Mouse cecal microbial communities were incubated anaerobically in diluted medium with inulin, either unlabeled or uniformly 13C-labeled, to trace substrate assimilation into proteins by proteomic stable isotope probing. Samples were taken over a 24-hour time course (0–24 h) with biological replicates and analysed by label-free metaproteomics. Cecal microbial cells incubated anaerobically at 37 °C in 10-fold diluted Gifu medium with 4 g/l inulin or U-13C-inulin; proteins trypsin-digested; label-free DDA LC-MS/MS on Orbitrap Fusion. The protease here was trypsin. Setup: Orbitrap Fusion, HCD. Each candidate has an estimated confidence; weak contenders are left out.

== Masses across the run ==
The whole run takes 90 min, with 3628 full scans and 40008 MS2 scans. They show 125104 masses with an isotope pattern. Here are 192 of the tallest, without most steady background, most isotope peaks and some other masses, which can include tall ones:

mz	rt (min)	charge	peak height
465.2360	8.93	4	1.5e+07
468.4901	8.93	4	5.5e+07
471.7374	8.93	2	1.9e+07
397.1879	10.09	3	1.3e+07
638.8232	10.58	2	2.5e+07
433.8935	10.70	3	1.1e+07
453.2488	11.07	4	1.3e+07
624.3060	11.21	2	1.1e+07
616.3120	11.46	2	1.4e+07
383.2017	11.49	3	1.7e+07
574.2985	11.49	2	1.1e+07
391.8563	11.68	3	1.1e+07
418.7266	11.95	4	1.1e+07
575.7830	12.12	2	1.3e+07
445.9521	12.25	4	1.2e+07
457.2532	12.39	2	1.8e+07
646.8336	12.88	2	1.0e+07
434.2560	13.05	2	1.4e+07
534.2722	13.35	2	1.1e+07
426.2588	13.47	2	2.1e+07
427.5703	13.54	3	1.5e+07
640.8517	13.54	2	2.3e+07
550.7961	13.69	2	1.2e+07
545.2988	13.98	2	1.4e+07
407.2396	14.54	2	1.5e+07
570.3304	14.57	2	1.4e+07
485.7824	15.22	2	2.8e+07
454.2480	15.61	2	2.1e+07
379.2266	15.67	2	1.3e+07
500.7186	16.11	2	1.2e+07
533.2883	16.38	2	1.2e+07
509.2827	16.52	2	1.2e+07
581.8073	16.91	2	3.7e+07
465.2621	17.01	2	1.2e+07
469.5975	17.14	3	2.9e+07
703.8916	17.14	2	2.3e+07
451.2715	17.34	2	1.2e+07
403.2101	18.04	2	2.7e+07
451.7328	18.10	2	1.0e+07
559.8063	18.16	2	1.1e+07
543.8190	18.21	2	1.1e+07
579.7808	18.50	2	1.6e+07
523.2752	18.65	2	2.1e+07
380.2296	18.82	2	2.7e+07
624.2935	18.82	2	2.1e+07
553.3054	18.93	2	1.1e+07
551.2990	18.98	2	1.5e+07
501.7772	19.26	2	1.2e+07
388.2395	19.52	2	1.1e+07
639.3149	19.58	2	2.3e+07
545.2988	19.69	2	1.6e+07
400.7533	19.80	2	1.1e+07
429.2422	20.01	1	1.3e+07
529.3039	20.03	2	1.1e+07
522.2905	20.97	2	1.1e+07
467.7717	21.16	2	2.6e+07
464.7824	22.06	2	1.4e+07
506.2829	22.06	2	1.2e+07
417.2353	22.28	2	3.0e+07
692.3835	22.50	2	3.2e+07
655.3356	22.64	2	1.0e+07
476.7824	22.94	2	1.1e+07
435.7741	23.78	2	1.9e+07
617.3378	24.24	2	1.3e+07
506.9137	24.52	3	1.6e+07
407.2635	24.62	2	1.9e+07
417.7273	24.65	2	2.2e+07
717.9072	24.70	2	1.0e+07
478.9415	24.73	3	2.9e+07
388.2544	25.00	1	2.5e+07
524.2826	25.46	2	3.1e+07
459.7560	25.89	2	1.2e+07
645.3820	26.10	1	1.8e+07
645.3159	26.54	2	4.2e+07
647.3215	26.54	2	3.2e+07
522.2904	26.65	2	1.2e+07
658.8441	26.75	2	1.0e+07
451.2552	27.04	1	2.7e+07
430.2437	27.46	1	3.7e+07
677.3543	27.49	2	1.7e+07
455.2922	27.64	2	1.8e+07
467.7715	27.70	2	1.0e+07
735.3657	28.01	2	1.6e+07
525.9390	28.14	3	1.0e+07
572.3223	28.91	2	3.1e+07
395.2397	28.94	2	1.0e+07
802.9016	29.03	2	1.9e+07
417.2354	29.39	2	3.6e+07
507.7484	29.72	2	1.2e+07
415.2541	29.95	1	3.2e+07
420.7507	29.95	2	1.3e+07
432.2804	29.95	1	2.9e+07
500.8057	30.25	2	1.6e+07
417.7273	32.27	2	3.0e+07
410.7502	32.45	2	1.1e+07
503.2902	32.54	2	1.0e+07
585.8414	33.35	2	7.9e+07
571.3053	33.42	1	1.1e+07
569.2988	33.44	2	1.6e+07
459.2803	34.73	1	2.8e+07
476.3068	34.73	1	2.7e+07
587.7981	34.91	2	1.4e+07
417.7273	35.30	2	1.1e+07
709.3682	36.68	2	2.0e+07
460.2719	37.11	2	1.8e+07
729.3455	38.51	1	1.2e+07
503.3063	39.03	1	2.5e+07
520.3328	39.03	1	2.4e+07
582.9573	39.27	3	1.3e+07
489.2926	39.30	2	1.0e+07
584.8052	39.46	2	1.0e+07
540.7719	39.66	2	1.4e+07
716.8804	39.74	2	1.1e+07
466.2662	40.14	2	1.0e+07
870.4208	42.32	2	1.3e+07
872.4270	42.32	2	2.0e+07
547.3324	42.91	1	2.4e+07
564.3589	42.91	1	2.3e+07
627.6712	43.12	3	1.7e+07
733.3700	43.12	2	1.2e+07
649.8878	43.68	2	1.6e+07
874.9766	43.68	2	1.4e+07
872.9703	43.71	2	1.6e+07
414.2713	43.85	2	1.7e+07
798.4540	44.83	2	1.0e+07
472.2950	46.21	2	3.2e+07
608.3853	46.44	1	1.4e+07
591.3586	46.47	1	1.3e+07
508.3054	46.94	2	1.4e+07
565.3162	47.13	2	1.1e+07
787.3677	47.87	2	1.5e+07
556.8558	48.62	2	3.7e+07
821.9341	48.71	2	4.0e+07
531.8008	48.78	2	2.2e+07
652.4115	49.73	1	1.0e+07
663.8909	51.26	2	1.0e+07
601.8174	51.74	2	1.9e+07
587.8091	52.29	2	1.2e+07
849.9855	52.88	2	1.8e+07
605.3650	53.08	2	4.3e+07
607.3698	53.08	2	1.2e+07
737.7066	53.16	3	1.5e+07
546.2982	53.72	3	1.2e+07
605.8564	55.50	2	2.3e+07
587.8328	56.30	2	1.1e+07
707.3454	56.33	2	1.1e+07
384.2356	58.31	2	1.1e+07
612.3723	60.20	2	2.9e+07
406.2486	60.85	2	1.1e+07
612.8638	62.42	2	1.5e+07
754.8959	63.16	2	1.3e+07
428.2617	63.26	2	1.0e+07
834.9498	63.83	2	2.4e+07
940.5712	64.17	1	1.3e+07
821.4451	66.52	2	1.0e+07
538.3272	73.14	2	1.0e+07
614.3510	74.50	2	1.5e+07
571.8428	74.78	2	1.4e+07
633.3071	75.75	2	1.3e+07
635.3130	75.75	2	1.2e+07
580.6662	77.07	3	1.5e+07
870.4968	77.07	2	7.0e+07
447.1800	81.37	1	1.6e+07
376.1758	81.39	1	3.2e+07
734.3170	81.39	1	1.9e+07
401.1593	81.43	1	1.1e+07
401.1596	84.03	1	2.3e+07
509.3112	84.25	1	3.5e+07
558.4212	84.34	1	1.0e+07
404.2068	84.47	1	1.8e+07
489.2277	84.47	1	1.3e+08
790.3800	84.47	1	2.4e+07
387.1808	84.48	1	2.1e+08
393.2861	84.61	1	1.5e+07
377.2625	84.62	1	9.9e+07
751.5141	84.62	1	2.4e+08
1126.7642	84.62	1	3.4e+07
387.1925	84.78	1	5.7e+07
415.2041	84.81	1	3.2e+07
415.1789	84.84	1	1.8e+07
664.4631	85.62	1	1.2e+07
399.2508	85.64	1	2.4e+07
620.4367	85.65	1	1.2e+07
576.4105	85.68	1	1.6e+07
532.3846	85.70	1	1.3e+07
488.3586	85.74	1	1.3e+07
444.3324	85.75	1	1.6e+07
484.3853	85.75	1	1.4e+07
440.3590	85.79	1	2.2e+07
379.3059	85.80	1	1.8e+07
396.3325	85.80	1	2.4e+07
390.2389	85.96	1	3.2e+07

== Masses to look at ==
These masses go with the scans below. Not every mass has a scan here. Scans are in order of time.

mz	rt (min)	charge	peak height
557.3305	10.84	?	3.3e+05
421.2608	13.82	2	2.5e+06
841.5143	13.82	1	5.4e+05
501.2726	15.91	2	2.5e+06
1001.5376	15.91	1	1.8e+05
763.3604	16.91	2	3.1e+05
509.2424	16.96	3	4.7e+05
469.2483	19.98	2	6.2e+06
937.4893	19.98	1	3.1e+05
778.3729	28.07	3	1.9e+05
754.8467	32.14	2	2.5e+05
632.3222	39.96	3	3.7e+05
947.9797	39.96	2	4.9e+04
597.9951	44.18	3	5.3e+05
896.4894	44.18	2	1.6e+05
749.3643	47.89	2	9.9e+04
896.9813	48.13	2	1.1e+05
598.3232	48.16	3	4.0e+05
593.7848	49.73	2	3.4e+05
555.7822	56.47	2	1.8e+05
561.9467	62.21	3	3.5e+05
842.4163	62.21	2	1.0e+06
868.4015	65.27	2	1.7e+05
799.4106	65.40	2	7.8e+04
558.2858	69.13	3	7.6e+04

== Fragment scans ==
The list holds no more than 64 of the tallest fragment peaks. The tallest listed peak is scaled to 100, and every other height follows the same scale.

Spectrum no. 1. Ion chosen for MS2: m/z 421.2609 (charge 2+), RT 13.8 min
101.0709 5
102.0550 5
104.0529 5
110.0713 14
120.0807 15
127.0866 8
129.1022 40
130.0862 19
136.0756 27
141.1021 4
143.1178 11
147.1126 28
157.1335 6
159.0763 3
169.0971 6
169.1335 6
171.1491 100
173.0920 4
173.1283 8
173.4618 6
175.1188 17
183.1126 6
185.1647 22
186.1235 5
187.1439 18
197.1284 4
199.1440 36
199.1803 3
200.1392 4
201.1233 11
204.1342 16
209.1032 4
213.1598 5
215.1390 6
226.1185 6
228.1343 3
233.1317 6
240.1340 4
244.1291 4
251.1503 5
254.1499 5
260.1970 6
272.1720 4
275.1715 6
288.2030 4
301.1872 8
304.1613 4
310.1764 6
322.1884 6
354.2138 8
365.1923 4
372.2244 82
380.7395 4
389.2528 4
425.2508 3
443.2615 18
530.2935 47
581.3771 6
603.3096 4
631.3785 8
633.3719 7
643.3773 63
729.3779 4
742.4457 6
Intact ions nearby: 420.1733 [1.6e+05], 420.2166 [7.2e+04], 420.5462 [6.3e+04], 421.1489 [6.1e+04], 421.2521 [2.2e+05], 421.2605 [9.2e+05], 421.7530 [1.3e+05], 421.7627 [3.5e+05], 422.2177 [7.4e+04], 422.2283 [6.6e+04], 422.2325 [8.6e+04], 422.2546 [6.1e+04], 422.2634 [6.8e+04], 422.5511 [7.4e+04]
Proposed peptides:
#1 VVISAPAGK (prob. 99%)
Annotation:
a(2) 171.1491
y(4) 372.2244
y(7) 643.3773
y(6) 530.2935
y(1)-H2O 129.1022
b(2) 199.1440
y(1) 147.1126
int(VI-CO) 185.1647
y(1)-NH3 130.0862
y(5) 443.2615
y(2) 204.1342
int(IS) 201.1233
y(4)-H2O 354.2138
int(IS-CO) 173.1283
y(8) 742.4457
int(PAG) 226.1185
int(IS-H2O) 183.1126
int(AP) 169.0971
y(7)++ 322.1884
y(3) 275.1715
y(2)-H2O 186.1235
int(VI) 213.1598
int(AP-CO) 141.1021
int(APA) 240.1340
int(SA) 159.0763

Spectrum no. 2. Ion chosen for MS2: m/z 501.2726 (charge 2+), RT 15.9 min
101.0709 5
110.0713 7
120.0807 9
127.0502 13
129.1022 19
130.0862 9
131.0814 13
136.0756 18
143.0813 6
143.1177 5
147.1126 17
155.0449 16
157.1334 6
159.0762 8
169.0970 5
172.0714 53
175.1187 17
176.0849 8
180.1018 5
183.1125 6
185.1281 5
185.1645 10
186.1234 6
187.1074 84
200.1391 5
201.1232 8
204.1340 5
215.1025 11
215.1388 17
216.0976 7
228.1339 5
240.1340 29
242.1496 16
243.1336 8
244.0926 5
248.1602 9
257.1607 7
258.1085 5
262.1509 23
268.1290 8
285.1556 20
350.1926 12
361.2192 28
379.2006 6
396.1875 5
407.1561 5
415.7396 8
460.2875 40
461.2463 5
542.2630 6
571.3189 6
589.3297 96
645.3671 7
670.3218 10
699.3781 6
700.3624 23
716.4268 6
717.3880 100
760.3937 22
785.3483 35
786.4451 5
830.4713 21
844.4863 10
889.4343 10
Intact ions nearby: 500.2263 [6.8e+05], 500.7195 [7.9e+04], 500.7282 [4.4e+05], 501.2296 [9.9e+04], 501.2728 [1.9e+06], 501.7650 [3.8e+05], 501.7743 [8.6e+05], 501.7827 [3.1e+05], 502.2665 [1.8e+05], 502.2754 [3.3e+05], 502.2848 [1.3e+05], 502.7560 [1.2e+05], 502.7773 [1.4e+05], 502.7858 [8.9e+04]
Proposed peptides:
#1 GNIQEVVSR (prob. 99%)
Annotation:
y(6) 717.3880
y(5) 589.3297
int(VS) 187.1074
b(2) 172.0714
y(4) 460.2875
y(3) 361.2192
y(6)-NH3 700.3624
y(2) 262.1509
y(7) 830.4713
b(3) 285.1556
y(1) 175.1187
int(IQ) 242.1496
b(2)-NH3 155.0449
y(6)-H2O++ 350.1926
b(3)-NH3 268.1290
y(7)++ 415.7396
a(3) 257.1607
y(6)-H2O 699.3781
y(5)-H2O 571.3189
int(NI-CO) 200.1391
int(VS-H2O) 169.0970
b(4)-NH3 396.1875
int(NI) 228.1339
imm(Q) 101.0709
int(QE) 258.1085

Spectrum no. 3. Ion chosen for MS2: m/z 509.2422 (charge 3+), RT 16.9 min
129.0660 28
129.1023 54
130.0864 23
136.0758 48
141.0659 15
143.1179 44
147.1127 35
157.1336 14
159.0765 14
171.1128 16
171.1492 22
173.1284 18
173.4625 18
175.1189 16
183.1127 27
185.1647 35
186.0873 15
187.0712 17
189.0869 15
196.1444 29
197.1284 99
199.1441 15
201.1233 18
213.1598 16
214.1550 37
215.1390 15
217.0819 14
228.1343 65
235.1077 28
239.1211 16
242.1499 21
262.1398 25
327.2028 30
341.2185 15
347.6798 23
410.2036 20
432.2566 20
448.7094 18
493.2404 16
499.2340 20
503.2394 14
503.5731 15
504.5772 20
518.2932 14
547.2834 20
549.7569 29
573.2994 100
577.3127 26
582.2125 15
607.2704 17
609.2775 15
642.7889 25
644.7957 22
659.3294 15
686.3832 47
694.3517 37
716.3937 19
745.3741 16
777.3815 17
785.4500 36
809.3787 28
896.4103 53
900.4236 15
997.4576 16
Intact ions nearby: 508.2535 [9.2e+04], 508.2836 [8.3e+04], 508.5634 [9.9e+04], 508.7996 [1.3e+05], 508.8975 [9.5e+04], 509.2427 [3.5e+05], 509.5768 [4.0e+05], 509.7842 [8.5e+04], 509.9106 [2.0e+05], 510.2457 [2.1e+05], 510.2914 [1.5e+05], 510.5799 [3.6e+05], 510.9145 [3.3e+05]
Proposed peptides:
#1 QIADTTSDFDREK (prob. 99%)
Annotation:
y(1)-H2O 129.1023
y(7) 896.4103
y(5) 694.3517
a(2) 214.1550
y(1) 147.1127
y(9)++ 549.7569
y(6) 809.3787
y(11)++ 642.7889
y(1)-NH3 130.0864
y(5)++ 347.6798
b(2) 242.1499
y(8)++ 499.2340
y(4) 547.2834
y(3) 432.2566
b(4)-H2O 410.2036
y(7)++ 448.7094
y(10)++ 607.2704
y(8) 997.4576
precursor-H2O+++ isotope 503.5731
precursor-H2O+++ 503.2394

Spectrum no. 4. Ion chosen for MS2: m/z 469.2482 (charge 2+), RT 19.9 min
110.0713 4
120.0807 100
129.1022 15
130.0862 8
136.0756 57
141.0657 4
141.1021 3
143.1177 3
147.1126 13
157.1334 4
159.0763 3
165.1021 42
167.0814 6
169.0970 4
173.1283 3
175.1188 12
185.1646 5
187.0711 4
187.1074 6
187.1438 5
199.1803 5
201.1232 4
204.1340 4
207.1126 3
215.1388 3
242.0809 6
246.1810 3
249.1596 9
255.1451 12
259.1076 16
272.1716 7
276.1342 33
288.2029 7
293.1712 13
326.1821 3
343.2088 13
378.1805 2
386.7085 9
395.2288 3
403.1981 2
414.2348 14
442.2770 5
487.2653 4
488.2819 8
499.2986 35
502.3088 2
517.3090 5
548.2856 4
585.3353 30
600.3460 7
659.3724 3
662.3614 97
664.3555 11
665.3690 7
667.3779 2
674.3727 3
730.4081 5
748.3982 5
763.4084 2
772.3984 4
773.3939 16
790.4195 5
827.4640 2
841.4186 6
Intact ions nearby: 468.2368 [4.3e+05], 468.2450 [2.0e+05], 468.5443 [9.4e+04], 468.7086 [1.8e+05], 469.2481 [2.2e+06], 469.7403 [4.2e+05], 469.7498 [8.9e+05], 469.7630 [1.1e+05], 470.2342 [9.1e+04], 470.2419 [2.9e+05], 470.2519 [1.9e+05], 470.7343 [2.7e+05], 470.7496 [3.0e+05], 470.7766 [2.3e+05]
Proposed peptides:
#1 FQYGVAPR (prob. 99%)
Annotation:
imm(F) 120.0807
y(6) 662.3614
imm(Y) 136.0756
y(5) 499.2986
b(2) 276.1342
y(7)-NH3 773.3939
b(2)-NH3 259.1076
y(3) 343.2088
y(2)-NH3 255.1451
y(1) 175.1188
y(2) 272.1716
y(7) 790.4195
y(4) 442.2770
int(AP) 169.0970
y(3)-NH3 326.1821
int(AP-CO) 141.1021

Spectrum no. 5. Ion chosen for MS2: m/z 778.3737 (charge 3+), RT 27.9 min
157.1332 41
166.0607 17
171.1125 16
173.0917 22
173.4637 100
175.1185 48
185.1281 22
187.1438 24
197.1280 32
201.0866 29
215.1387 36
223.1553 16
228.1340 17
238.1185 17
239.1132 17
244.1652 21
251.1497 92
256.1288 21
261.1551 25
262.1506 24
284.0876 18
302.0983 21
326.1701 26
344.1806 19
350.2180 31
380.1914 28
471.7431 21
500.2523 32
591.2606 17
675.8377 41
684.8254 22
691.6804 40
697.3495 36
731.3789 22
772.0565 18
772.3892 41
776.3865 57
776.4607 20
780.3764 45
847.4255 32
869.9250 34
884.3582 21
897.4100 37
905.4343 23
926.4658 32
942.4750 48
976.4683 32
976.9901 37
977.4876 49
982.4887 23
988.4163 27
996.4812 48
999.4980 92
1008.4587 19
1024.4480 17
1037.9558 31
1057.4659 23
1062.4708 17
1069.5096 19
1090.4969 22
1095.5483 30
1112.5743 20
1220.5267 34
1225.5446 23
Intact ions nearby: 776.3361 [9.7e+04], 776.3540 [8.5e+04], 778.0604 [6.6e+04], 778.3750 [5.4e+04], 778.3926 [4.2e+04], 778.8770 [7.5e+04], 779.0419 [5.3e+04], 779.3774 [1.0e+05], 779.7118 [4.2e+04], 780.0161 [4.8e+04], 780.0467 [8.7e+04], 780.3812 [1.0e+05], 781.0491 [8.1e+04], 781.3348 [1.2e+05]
Proposed peptides:
#1 AEEDGKPC[Carbamidomethyl]VAYIGPNGAGHYVK via the M+1 peak (prob. 90%)
Annotation:
y(10) 999.4980
y(9) 942.4750
b(11) 1220.5267
y(10)++ 500.2523
y(11)-NH3 1095.5483
b(2) 201.0866
b(10) 1057.4659
a(2) 173.0917
y(7) 731.3789
y(9)++ 471.7431
y(11) 1112.5743

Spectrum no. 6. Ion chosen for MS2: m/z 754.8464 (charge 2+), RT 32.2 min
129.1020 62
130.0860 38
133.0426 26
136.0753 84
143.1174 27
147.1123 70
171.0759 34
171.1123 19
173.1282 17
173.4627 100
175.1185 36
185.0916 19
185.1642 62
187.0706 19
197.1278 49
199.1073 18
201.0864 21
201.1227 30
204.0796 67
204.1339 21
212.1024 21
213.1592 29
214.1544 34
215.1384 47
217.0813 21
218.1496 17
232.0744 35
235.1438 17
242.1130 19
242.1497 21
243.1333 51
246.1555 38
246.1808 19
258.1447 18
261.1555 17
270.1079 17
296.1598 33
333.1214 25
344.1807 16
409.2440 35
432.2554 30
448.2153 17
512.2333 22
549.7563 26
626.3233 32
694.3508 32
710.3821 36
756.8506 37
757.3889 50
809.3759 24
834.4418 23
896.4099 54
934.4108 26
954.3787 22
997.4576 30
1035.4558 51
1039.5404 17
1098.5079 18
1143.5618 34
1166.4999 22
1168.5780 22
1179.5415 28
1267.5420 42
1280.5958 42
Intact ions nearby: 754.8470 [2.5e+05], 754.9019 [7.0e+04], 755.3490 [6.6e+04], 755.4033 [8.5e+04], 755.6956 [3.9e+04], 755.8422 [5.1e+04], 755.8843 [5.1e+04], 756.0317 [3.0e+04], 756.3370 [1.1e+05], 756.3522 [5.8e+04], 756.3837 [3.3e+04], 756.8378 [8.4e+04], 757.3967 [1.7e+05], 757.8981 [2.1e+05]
Relative to scan 3, this peptide measures about 17.03 Da lighter. The peaks in common include scan 3's y(1), y(3), y(5), y(6), y(7), y(8) and y(9)++.
Proposed peptides:
#1 [Gln->pyro-Glu]-QIADTTSDFDREK (prob. 99%)
Annotation:
y(1) 147.1123
y(1)-H2O 129.1020
y(7) 896.4099
a(2) 197.1278
y(11)-NH3 1267.5420
y(1)-NH3 130.0860
b(3) 296.1598
y(5) 694.3508
y(3) 432.2554
y(8) 997.4576
y(9)++ 549.7563
y(6) 809.3759
b(5) 512.2333
y(9) 1098.5079
y(2)-H2O 258.1447

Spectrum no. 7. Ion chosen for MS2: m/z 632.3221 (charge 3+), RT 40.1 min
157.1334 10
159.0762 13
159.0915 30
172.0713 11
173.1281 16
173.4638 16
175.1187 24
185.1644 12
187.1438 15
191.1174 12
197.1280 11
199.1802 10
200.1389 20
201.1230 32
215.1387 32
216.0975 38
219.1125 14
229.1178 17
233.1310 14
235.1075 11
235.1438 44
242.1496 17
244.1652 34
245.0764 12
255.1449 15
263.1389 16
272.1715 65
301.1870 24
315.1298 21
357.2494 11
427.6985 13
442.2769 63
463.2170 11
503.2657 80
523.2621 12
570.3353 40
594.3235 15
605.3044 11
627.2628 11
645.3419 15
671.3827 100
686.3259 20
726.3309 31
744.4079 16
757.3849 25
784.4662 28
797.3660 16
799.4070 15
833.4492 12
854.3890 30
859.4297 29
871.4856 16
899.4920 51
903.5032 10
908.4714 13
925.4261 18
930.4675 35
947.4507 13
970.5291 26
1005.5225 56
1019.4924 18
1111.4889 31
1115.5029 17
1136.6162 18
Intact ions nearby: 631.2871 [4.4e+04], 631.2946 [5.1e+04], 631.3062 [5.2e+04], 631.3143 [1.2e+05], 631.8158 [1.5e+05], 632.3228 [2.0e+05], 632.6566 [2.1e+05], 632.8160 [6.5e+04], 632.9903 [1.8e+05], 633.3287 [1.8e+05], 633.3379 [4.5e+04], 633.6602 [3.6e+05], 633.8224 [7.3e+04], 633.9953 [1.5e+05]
Proposed peptides:
#1 NFHNGGVAGAADITQGLPR (prob. 99%)
Annotation:
y(6) 671.3827
y(2) 272.1715
y(4) 442.2769
y(8) 899.4920
y(5) 570.3353
b(7) 726.3309
b(12) 1111.4889
b(9) 854.3890
y(7) 784.4662
y(9) 970.5291
y(1) 175.1187
int(GAAD) 315.1298
b(10) 925.4261
b(8) 797.3660
y(2)-NH3 255.1449
b(9)++ 427.6985
b(10)++ 463.2170
b(6) 627.2628

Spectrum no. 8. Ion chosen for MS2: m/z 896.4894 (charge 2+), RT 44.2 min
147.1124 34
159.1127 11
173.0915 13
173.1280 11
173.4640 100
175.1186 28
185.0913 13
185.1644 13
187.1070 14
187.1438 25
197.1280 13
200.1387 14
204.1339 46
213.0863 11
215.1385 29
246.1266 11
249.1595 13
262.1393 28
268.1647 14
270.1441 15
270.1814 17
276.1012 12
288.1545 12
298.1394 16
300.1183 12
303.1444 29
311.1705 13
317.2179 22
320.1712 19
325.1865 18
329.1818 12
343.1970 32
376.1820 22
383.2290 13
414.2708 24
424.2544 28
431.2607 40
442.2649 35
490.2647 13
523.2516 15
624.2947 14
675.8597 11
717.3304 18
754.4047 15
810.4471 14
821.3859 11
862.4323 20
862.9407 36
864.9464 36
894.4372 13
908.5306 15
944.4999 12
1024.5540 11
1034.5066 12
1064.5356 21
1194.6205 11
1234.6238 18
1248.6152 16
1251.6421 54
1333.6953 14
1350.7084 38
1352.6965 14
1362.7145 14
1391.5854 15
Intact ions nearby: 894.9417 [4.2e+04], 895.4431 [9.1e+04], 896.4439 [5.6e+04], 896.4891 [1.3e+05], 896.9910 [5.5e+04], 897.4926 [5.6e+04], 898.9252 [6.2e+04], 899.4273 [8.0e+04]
Proposed peptides:
#1 ATIGVVGNGDHNLINLGK (prob. 99%)
Annotation:
y(12) 1251.6421
y(2) 204.1339
y(4) 431.2607
y(13) 1350.7084
b(5) 442.2649
y(1) 147.1124
b(4) 343.1970
b(5)-H2O 424.2544
a(5) 414.2708
y(3) 317.2179
y(12)-NH3 1234.6238
b(4)-H2O 325.1865
int(IGV) 270.1814
y(8) 908.5306
b(3)-H2O 268.1647
y(16)++ 810.4471
y(13)-NH3 1333.6953
y(2)-NH3 187.1070
b(2) 173.0915
y(11) 1194.6205
y(13)++ 675.8597

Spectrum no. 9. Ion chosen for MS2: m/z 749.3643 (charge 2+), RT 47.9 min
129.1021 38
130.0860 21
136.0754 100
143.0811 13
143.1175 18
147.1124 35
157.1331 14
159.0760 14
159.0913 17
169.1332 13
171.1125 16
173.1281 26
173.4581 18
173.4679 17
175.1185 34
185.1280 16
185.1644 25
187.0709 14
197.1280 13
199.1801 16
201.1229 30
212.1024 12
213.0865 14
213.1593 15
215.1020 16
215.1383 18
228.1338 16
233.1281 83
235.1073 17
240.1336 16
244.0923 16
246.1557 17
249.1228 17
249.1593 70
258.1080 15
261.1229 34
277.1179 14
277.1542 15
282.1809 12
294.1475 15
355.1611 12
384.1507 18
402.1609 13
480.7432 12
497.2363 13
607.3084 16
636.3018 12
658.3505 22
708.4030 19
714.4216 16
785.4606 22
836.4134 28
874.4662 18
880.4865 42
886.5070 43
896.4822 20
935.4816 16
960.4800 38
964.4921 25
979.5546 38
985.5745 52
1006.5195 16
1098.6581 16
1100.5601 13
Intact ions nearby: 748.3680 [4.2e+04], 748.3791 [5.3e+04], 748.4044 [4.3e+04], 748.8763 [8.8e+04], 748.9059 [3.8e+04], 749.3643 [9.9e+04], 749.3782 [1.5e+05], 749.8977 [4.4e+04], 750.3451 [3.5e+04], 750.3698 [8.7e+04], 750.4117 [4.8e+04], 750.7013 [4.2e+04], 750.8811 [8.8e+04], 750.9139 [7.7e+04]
Proposed peptides: none found

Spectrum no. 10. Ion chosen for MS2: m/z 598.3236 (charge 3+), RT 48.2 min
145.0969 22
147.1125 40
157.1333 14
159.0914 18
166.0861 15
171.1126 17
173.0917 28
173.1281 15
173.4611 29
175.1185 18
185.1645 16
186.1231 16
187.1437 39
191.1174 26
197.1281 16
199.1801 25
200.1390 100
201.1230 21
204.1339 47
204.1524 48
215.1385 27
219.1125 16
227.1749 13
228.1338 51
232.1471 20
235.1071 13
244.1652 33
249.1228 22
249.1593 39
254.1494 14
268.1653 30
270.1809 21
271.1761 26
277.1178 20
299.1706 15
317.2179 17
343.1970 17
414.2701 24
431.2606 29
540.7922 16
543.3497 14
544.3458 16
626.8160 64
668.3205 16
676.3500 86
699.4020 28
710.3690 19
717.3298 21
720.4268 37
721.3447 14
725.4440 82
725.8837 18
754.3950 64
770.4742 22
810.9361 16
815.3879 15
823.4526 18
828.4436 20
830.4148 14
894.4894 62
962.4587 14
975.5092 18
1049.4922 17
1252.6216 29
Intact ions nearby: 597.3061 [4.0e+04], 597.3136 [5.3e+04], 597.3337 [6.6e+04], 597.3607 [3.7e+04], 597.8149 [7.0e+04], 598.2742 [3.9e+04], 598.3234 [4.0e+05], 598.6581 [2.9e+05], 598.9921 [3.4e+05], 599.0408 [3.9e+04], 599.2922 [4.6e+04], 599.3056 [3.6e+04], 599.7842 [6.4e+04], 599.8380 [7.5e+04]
Against scan 8, this peptide measures about 0.98 Da heavier. Recurring here: scan 8's b(2), b(4), y(1), y(2), y(3) and y(4). Shifted by that mass, divided by the ion's charge: that scan's y(12) to 1252.6216, y(13)++ to 676.3500, y(16)++ to 810.9361.
Proposed peptides:
#1 ATIGVVGN[Deamidated]GDHNLINLGK (prob. 95%)
Annotation:
y(13)++ 676.3500
y(12)++ 626.8160
y(15)++ 754.3950
y(2) 204.1339
y(1) 147.1125
b(3)-H2O 268.1653
y(12) 1252.6216
y(4) 431.2606
b(2) 173.0917
a(2) 145.0969
int(IGV) 270.1809
y(14)++ 725.8837
b(4) 343.1970
y(3) 317.2179
y(2)-H2O 186.1231
y(10)++ 540.7922
y(5) 544.3458
y(16)++ 810.9361

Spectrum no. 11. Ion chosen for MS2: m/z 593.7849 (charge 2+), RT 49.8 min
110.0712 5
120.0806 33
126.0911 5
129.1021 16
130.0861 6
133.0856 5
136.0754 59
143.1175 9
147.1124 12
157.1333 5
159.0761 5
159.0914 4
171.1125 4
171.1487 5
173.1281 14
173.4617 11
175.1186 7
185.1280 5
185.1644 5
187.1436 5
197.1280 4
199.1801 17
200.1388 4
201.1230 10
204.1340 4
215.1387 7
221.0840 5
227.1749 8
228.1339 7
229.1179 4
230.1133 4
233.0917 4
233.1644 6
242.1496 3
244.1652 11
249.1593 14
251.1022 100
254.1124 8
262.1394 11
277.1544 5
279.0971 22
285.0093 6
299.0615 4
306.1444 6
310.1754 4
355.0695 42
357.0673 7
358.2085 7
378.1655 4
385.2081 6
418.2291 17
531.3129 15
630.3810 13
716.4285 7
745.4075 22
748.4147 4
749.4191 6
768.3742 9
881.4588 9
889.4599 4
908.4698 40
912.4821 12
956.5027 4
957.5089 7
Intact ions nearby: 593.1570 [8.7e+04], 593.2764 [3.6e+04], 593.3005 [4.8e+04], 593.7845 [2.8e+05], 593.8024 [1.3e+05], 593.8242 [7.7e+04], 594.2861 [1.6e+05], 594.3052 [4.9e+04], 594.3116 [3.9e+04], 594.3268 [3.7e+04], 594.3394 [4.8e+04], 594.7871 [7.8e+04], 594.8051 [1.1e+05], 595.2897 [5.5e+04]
Proposed peptides:
#1 DYYDVLGVDK (prob. 99%)
Annotation:
a(2) 251.1022
imm(Y) 136.0754
y(8) 908.4698
y(7) 745.4075
b(2) 279.0971
y(4) 418.2291
y(1)-H2O 129.1021
y(5) 531.3129
y(6) 630.3810
y(1) 147.1124
y(2) 262.1394
int(LG-CO) 143.1175
y(1)-NH3 130.0861
int(DVLG) 385.2081
int(LG) 171.1125
int(YDV) 378.1655

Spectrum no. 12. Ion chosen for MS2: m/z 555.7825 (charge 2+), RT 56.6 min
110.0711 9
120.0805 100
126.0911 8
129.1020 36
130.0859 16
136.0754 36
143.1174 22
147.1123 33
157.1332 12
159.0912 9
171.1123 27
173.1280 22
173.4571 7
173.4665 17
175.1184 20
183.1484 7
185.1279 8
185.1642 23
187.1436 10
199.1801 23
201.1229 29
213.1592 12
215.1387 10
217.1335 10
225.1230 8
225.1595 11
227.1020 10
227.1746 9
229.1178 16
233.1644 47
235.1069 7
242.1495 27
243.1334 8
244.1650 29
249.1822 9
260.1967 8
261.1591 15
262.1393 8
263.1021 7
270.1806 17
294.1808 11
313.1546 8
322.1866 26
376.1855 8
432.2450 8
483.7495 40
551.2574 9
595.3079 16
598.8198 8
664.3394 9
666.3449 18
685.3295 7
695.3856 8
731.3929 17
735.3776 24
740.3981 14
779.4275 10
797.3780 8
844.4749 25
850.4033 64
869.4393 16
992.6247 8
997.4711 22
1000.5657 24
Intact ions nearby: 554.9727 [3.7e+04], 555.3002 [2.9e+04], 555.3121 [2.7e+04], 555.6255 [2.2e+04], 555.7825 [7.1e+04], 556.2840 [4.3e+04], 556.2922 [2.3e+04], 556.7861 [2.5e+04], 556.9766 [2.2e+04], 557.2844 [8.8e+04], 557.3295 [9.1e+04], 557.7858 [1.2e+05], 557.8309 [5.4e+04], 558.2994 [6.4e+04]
Proposed peptides:
#1 IFDALNDFR (prob. 99%)
Annotation:
imm(F) 120.0805
y(7) 850.4033
a(2) 233.1644
y(2) 322.1866
y(6) 735.3776
y(8) 997.4711
y(1) 175.1184
b(2) 261.1591
y(4) 551.2574
y(5) 664.3394
b(3) 376.1855

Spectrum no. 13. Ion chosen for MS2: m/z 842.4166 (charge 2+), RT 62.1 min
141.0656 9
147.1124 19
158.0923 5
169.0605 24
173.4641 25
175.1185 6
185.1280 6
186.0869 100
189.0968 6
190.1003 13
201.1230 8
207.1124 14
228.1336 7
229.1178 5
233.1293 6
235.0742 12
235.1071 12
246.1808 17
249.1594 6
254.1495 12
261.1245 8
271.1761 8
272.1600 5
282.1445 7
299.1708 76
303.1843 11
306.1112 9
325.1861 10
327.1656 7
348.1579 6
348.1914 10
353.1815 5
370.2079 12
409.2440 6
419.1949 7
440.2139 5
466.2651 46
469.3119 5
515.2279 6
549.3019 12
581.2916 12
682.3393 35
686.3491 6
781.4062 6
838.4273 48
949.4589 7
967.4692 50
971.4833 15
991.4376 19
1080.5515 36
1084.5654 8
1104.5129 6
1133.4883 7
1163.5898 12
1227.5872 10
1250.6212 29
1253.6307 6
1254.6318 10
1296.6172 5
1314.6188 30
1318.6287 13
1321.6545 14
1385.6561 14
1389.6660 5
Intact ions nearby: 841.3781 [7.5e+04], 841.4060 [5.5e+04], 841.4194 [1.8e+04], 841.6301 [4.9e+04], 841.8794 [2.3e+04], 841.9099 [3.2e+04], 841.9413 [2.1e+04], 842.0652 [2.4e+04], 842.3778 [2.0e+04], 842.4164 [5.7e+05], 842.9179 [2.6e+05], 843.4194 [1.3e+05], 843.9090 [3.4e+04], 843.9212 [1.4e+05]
Proposed peptides:
#1 ANLASM[Oxidation]IEGVTDGYVK (prob. 99%)
Annotation:
b(2) 186.0869
b(3) 299.1708
y(9) 967.4692
y(8) 838.4273
y(4) 466.2651
y(10) 1080.5515
y(6) 682.3393
y(12) 1314.6188
y(12)-CH4SO 1250.6212
b(2)-NH3 169.0605
y(1) 147.1124
y(2) 246.1808
y(13) 1385.6561
y(13)-CH4SO 1321.6545
b(4) 370.2079
int(SM[Oxidation]) 235.0742
int(LAS-H2O) 254.1495
y(5) 581.2916
y(11)-CH4SO 1163.5898
y(11) 1227.5872
int(ASM[Oxidation]) 306.1112
int(VT) 201.1230
int(M[Oxidation]I) 261.1245
a(3) 271.1761
b(3)-NH3 282.1445
int(NL) 228.1336
int(LASM[Oxidation]) 419.1949
y(9)-H2O 949.4589
int(M[Oxidation]I-CO) 233.1293
y(3) 409.2440
y(7) 781.4062
int(SM[Oxidation]I) 348.1579
int(LA) 185.1280
b(4)-NH3 353.1815
y(12)-H2O 1296.6172
b(5)-NH3 440.2139
a(2) 158.0923
int(LAS) 272.1600

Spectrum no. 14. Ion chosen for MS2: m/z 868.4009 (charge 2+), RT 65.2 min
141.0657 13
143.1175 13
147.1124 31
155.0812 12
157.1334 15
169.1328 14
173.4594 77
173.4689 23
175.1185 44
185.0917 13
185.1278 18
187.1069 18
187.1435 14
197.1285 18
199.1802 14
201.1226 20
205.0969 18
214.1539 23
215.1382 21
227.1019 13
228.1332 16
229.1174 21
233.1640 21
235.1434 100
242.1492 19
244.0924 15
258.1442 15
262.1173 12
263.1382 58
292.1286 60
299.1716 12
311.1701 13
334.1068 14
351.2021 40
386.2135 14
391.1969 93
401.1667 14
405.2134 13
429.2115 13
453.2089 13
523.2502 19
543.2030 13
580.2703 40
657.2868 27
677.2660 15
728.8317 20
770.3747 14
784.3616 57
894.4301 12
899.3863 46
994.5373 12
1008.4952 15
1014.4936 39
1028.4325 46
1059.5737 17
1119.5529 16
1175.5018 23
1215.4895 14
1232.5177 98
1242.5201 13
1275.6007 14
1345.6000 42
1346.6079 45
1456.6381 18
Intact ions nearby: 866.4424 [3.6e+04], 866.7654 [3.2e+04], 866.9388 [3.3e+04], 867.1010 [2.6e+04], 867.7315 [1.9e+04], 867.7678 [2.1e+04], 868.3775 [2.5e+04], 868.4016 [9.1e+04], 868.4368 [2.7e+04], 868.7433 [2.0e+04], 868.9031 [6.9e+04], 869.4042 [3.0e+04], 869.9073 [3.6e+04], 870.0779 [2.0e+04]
Proposed peptides:
#1 VYQLGFEDGFGGDGFK (prob. 99%)
Annotation:
a(2) 235.1434
y(12) 1232.5177
b(3) 391.1969
int(YQ) 292.1286
b(2) 263.1382
y(8) 784.3616
y(9) 899.3863
y(10) 1028.4325
y(13) isotope 1346.6079
y(13) 1345.6000
y(6) 580.2703
y(3) 351.2021
y(1) 147.1124
int(QL-CO) 214.1539
y(11) 1175.5018
y(5) 523.2502
int(QL) 242.1492
int(GF) 205.0969
y(14)-NH3 1456.6381
y(12)-NH3 1215.4895
int(YQL) 405.2134
int(QLG) 299.1716
int(GFG) 262.1173

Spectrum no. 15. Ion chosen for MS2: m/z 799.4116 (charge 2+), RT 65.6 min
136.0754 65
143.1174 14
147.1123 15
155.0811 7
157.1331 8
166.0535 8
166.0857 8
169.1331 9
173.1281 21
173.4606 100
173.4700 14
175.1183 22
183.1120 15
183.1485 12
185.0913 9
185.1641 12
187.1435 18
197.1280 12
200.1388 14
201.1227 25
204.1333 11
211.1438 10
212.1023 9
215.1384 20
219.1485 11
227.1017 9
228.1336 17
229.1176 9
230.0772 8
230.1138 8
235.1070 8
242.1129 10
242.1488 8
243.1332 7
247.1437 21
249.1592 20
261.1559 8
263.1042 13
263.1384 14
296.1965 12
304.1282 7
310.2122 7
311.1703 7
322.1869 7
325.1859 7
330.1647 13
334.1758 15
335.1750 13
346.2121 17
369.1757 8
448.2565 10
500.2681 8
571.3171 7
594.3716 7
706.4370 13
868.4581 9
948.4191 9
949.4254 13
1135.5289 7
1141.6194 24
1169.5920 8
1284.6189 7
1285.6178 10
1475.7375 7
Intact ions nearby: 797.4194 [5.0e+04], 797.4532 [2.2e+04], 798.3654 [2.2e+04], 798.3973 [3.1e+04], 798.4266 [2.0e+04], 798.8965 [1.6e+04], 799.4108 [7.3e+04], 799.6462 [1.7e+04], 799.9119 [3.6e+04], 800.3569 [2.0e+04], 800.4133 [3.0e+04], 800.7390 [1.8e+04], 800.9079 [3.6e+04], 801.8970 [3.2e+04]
Proposed peptides:
#1 VTLDATESVAYIMGK (prob. 99%)
Annotation:
imm(Y) 136.0754
b(2) 201.1227
a(2) 173.1281
int(VAY) 334.1758
y(1) 147.1123
b(2)-H2O 183.1120
int(TLD) 330.1647
y(3) 335.1750
b(3)-H2O 296.1965
y(2) 204.1333
y(12) isotope 1285.6178
y(4) 448.2565
y(8) 868.4581
b(5) 500.2681
y(11) 1169.5920
y(12) 1284.6189

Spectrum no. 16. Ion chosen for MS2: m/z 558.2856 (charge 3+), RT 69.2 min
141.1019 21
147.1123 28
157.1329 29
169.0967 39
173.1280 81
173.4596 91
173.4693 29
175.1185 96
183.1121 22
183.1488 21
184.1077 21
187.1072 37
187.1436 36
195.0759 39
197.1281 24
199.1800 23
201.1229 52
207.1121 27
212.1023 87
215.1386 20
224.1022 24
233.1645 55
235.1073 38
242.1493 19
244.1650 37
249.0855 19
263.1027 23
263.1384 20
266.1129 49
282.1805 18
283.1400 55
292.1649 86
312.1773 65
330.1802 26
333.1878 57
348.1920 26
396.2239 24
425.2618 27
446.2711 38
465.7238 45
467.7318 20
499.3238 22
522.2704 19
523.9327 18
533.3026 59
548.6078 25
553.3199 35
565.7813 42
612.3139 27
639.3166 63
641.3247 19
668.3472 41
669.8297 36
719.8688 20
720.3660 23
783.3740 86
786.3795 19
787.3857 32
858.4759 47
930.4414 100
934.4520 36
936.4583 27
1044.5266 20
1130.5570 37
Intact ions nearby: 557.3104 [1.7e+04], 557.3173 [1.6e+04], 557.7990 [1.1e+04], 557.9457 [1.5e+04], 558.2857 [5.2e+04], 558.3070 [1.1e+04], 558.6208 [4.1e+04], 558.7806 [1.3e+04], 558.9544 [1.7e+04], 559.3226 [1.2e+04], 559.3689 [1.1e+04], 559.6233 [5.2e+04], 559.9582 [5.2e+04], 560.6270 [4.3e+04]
Proposed peptides:
#1 NPAIFSIFDDQLHR (prob. 99%)
Annotation:
y(7) 930.4414
y(1) 175.1185
b(2) 212.1023
y(6) 783.3740
y(2) 312.1773
y(10)++ 639.3166
b(3) 283.1400
b(3)-NH3 266.1129
y(7)++ 465.7238
y(9)++ 565.7813
y(5) 668.3472
b(2)-NH3 195.0759
y(9) 1130.5570
y(4) 553.3199
y(3) 425.2618
b(6)-H2O 612.3139
int(IFS-H2O) 330.1802
int(IFS) 348.1920
b(4) 396.2239
a(2) 184.1077
y(8)++ 522.2704
int(PAI) 282.1805

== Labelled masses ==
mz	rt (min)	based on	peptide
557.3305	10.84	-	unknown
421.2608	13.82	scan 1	VVISAPAGK
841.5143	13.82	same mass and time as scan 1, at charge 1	VVISAPAGK
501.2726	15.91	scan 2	GNIQEVVSR
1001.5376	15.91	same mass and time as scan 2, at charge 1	GNIQEVVSR
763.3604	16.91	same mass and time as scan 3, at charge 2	QIADTTSDFDREK
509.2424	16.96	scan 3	QIADTTSDFDREK
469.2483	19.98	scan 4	FQYGVAPR
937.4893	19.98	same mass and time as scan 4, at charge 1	FQYGVAPR
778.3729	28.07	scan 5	AEEDGKPC[Carbamidomethyl]VAYIGPNGAGHYVK via the M+1 peak
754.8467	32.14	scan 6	[Gln->pyro-Glu]-QIADTTSDFDREK
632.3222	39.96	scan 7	NFHNGGVAGAADITQGLPR
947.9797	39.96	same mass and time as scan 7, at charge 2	NFHNGGVAGAADITQGLPR
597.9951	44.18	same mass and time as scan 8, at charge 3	ATIGVVGNGDHNLINLGK
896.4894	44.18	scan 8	ATIGVVGNGDHNLINLGK
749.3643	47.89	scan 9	unknown
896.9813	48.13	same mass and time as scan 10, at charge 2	ATIGVVGN[Deamidated]GDHNLINLGK
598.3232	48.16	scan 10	ATIGVVGN[Deamidated]GDHNLINLGK
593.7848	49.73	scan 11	DYYDVLGVDK
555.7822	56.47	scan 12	IFDALNDFR
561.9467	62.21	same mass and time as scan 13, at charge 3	ANLASM[Oxidation]IEGVTDGYVK
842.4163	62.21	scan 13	ANLASM[Oxidation]IEGVTDGYVK
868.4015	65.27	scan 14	VYQLGFEDGFGGDGFK
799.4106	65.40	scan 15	VTLDATESVAYIMGK
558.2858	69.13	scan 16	NPAIFSIFDDQLHR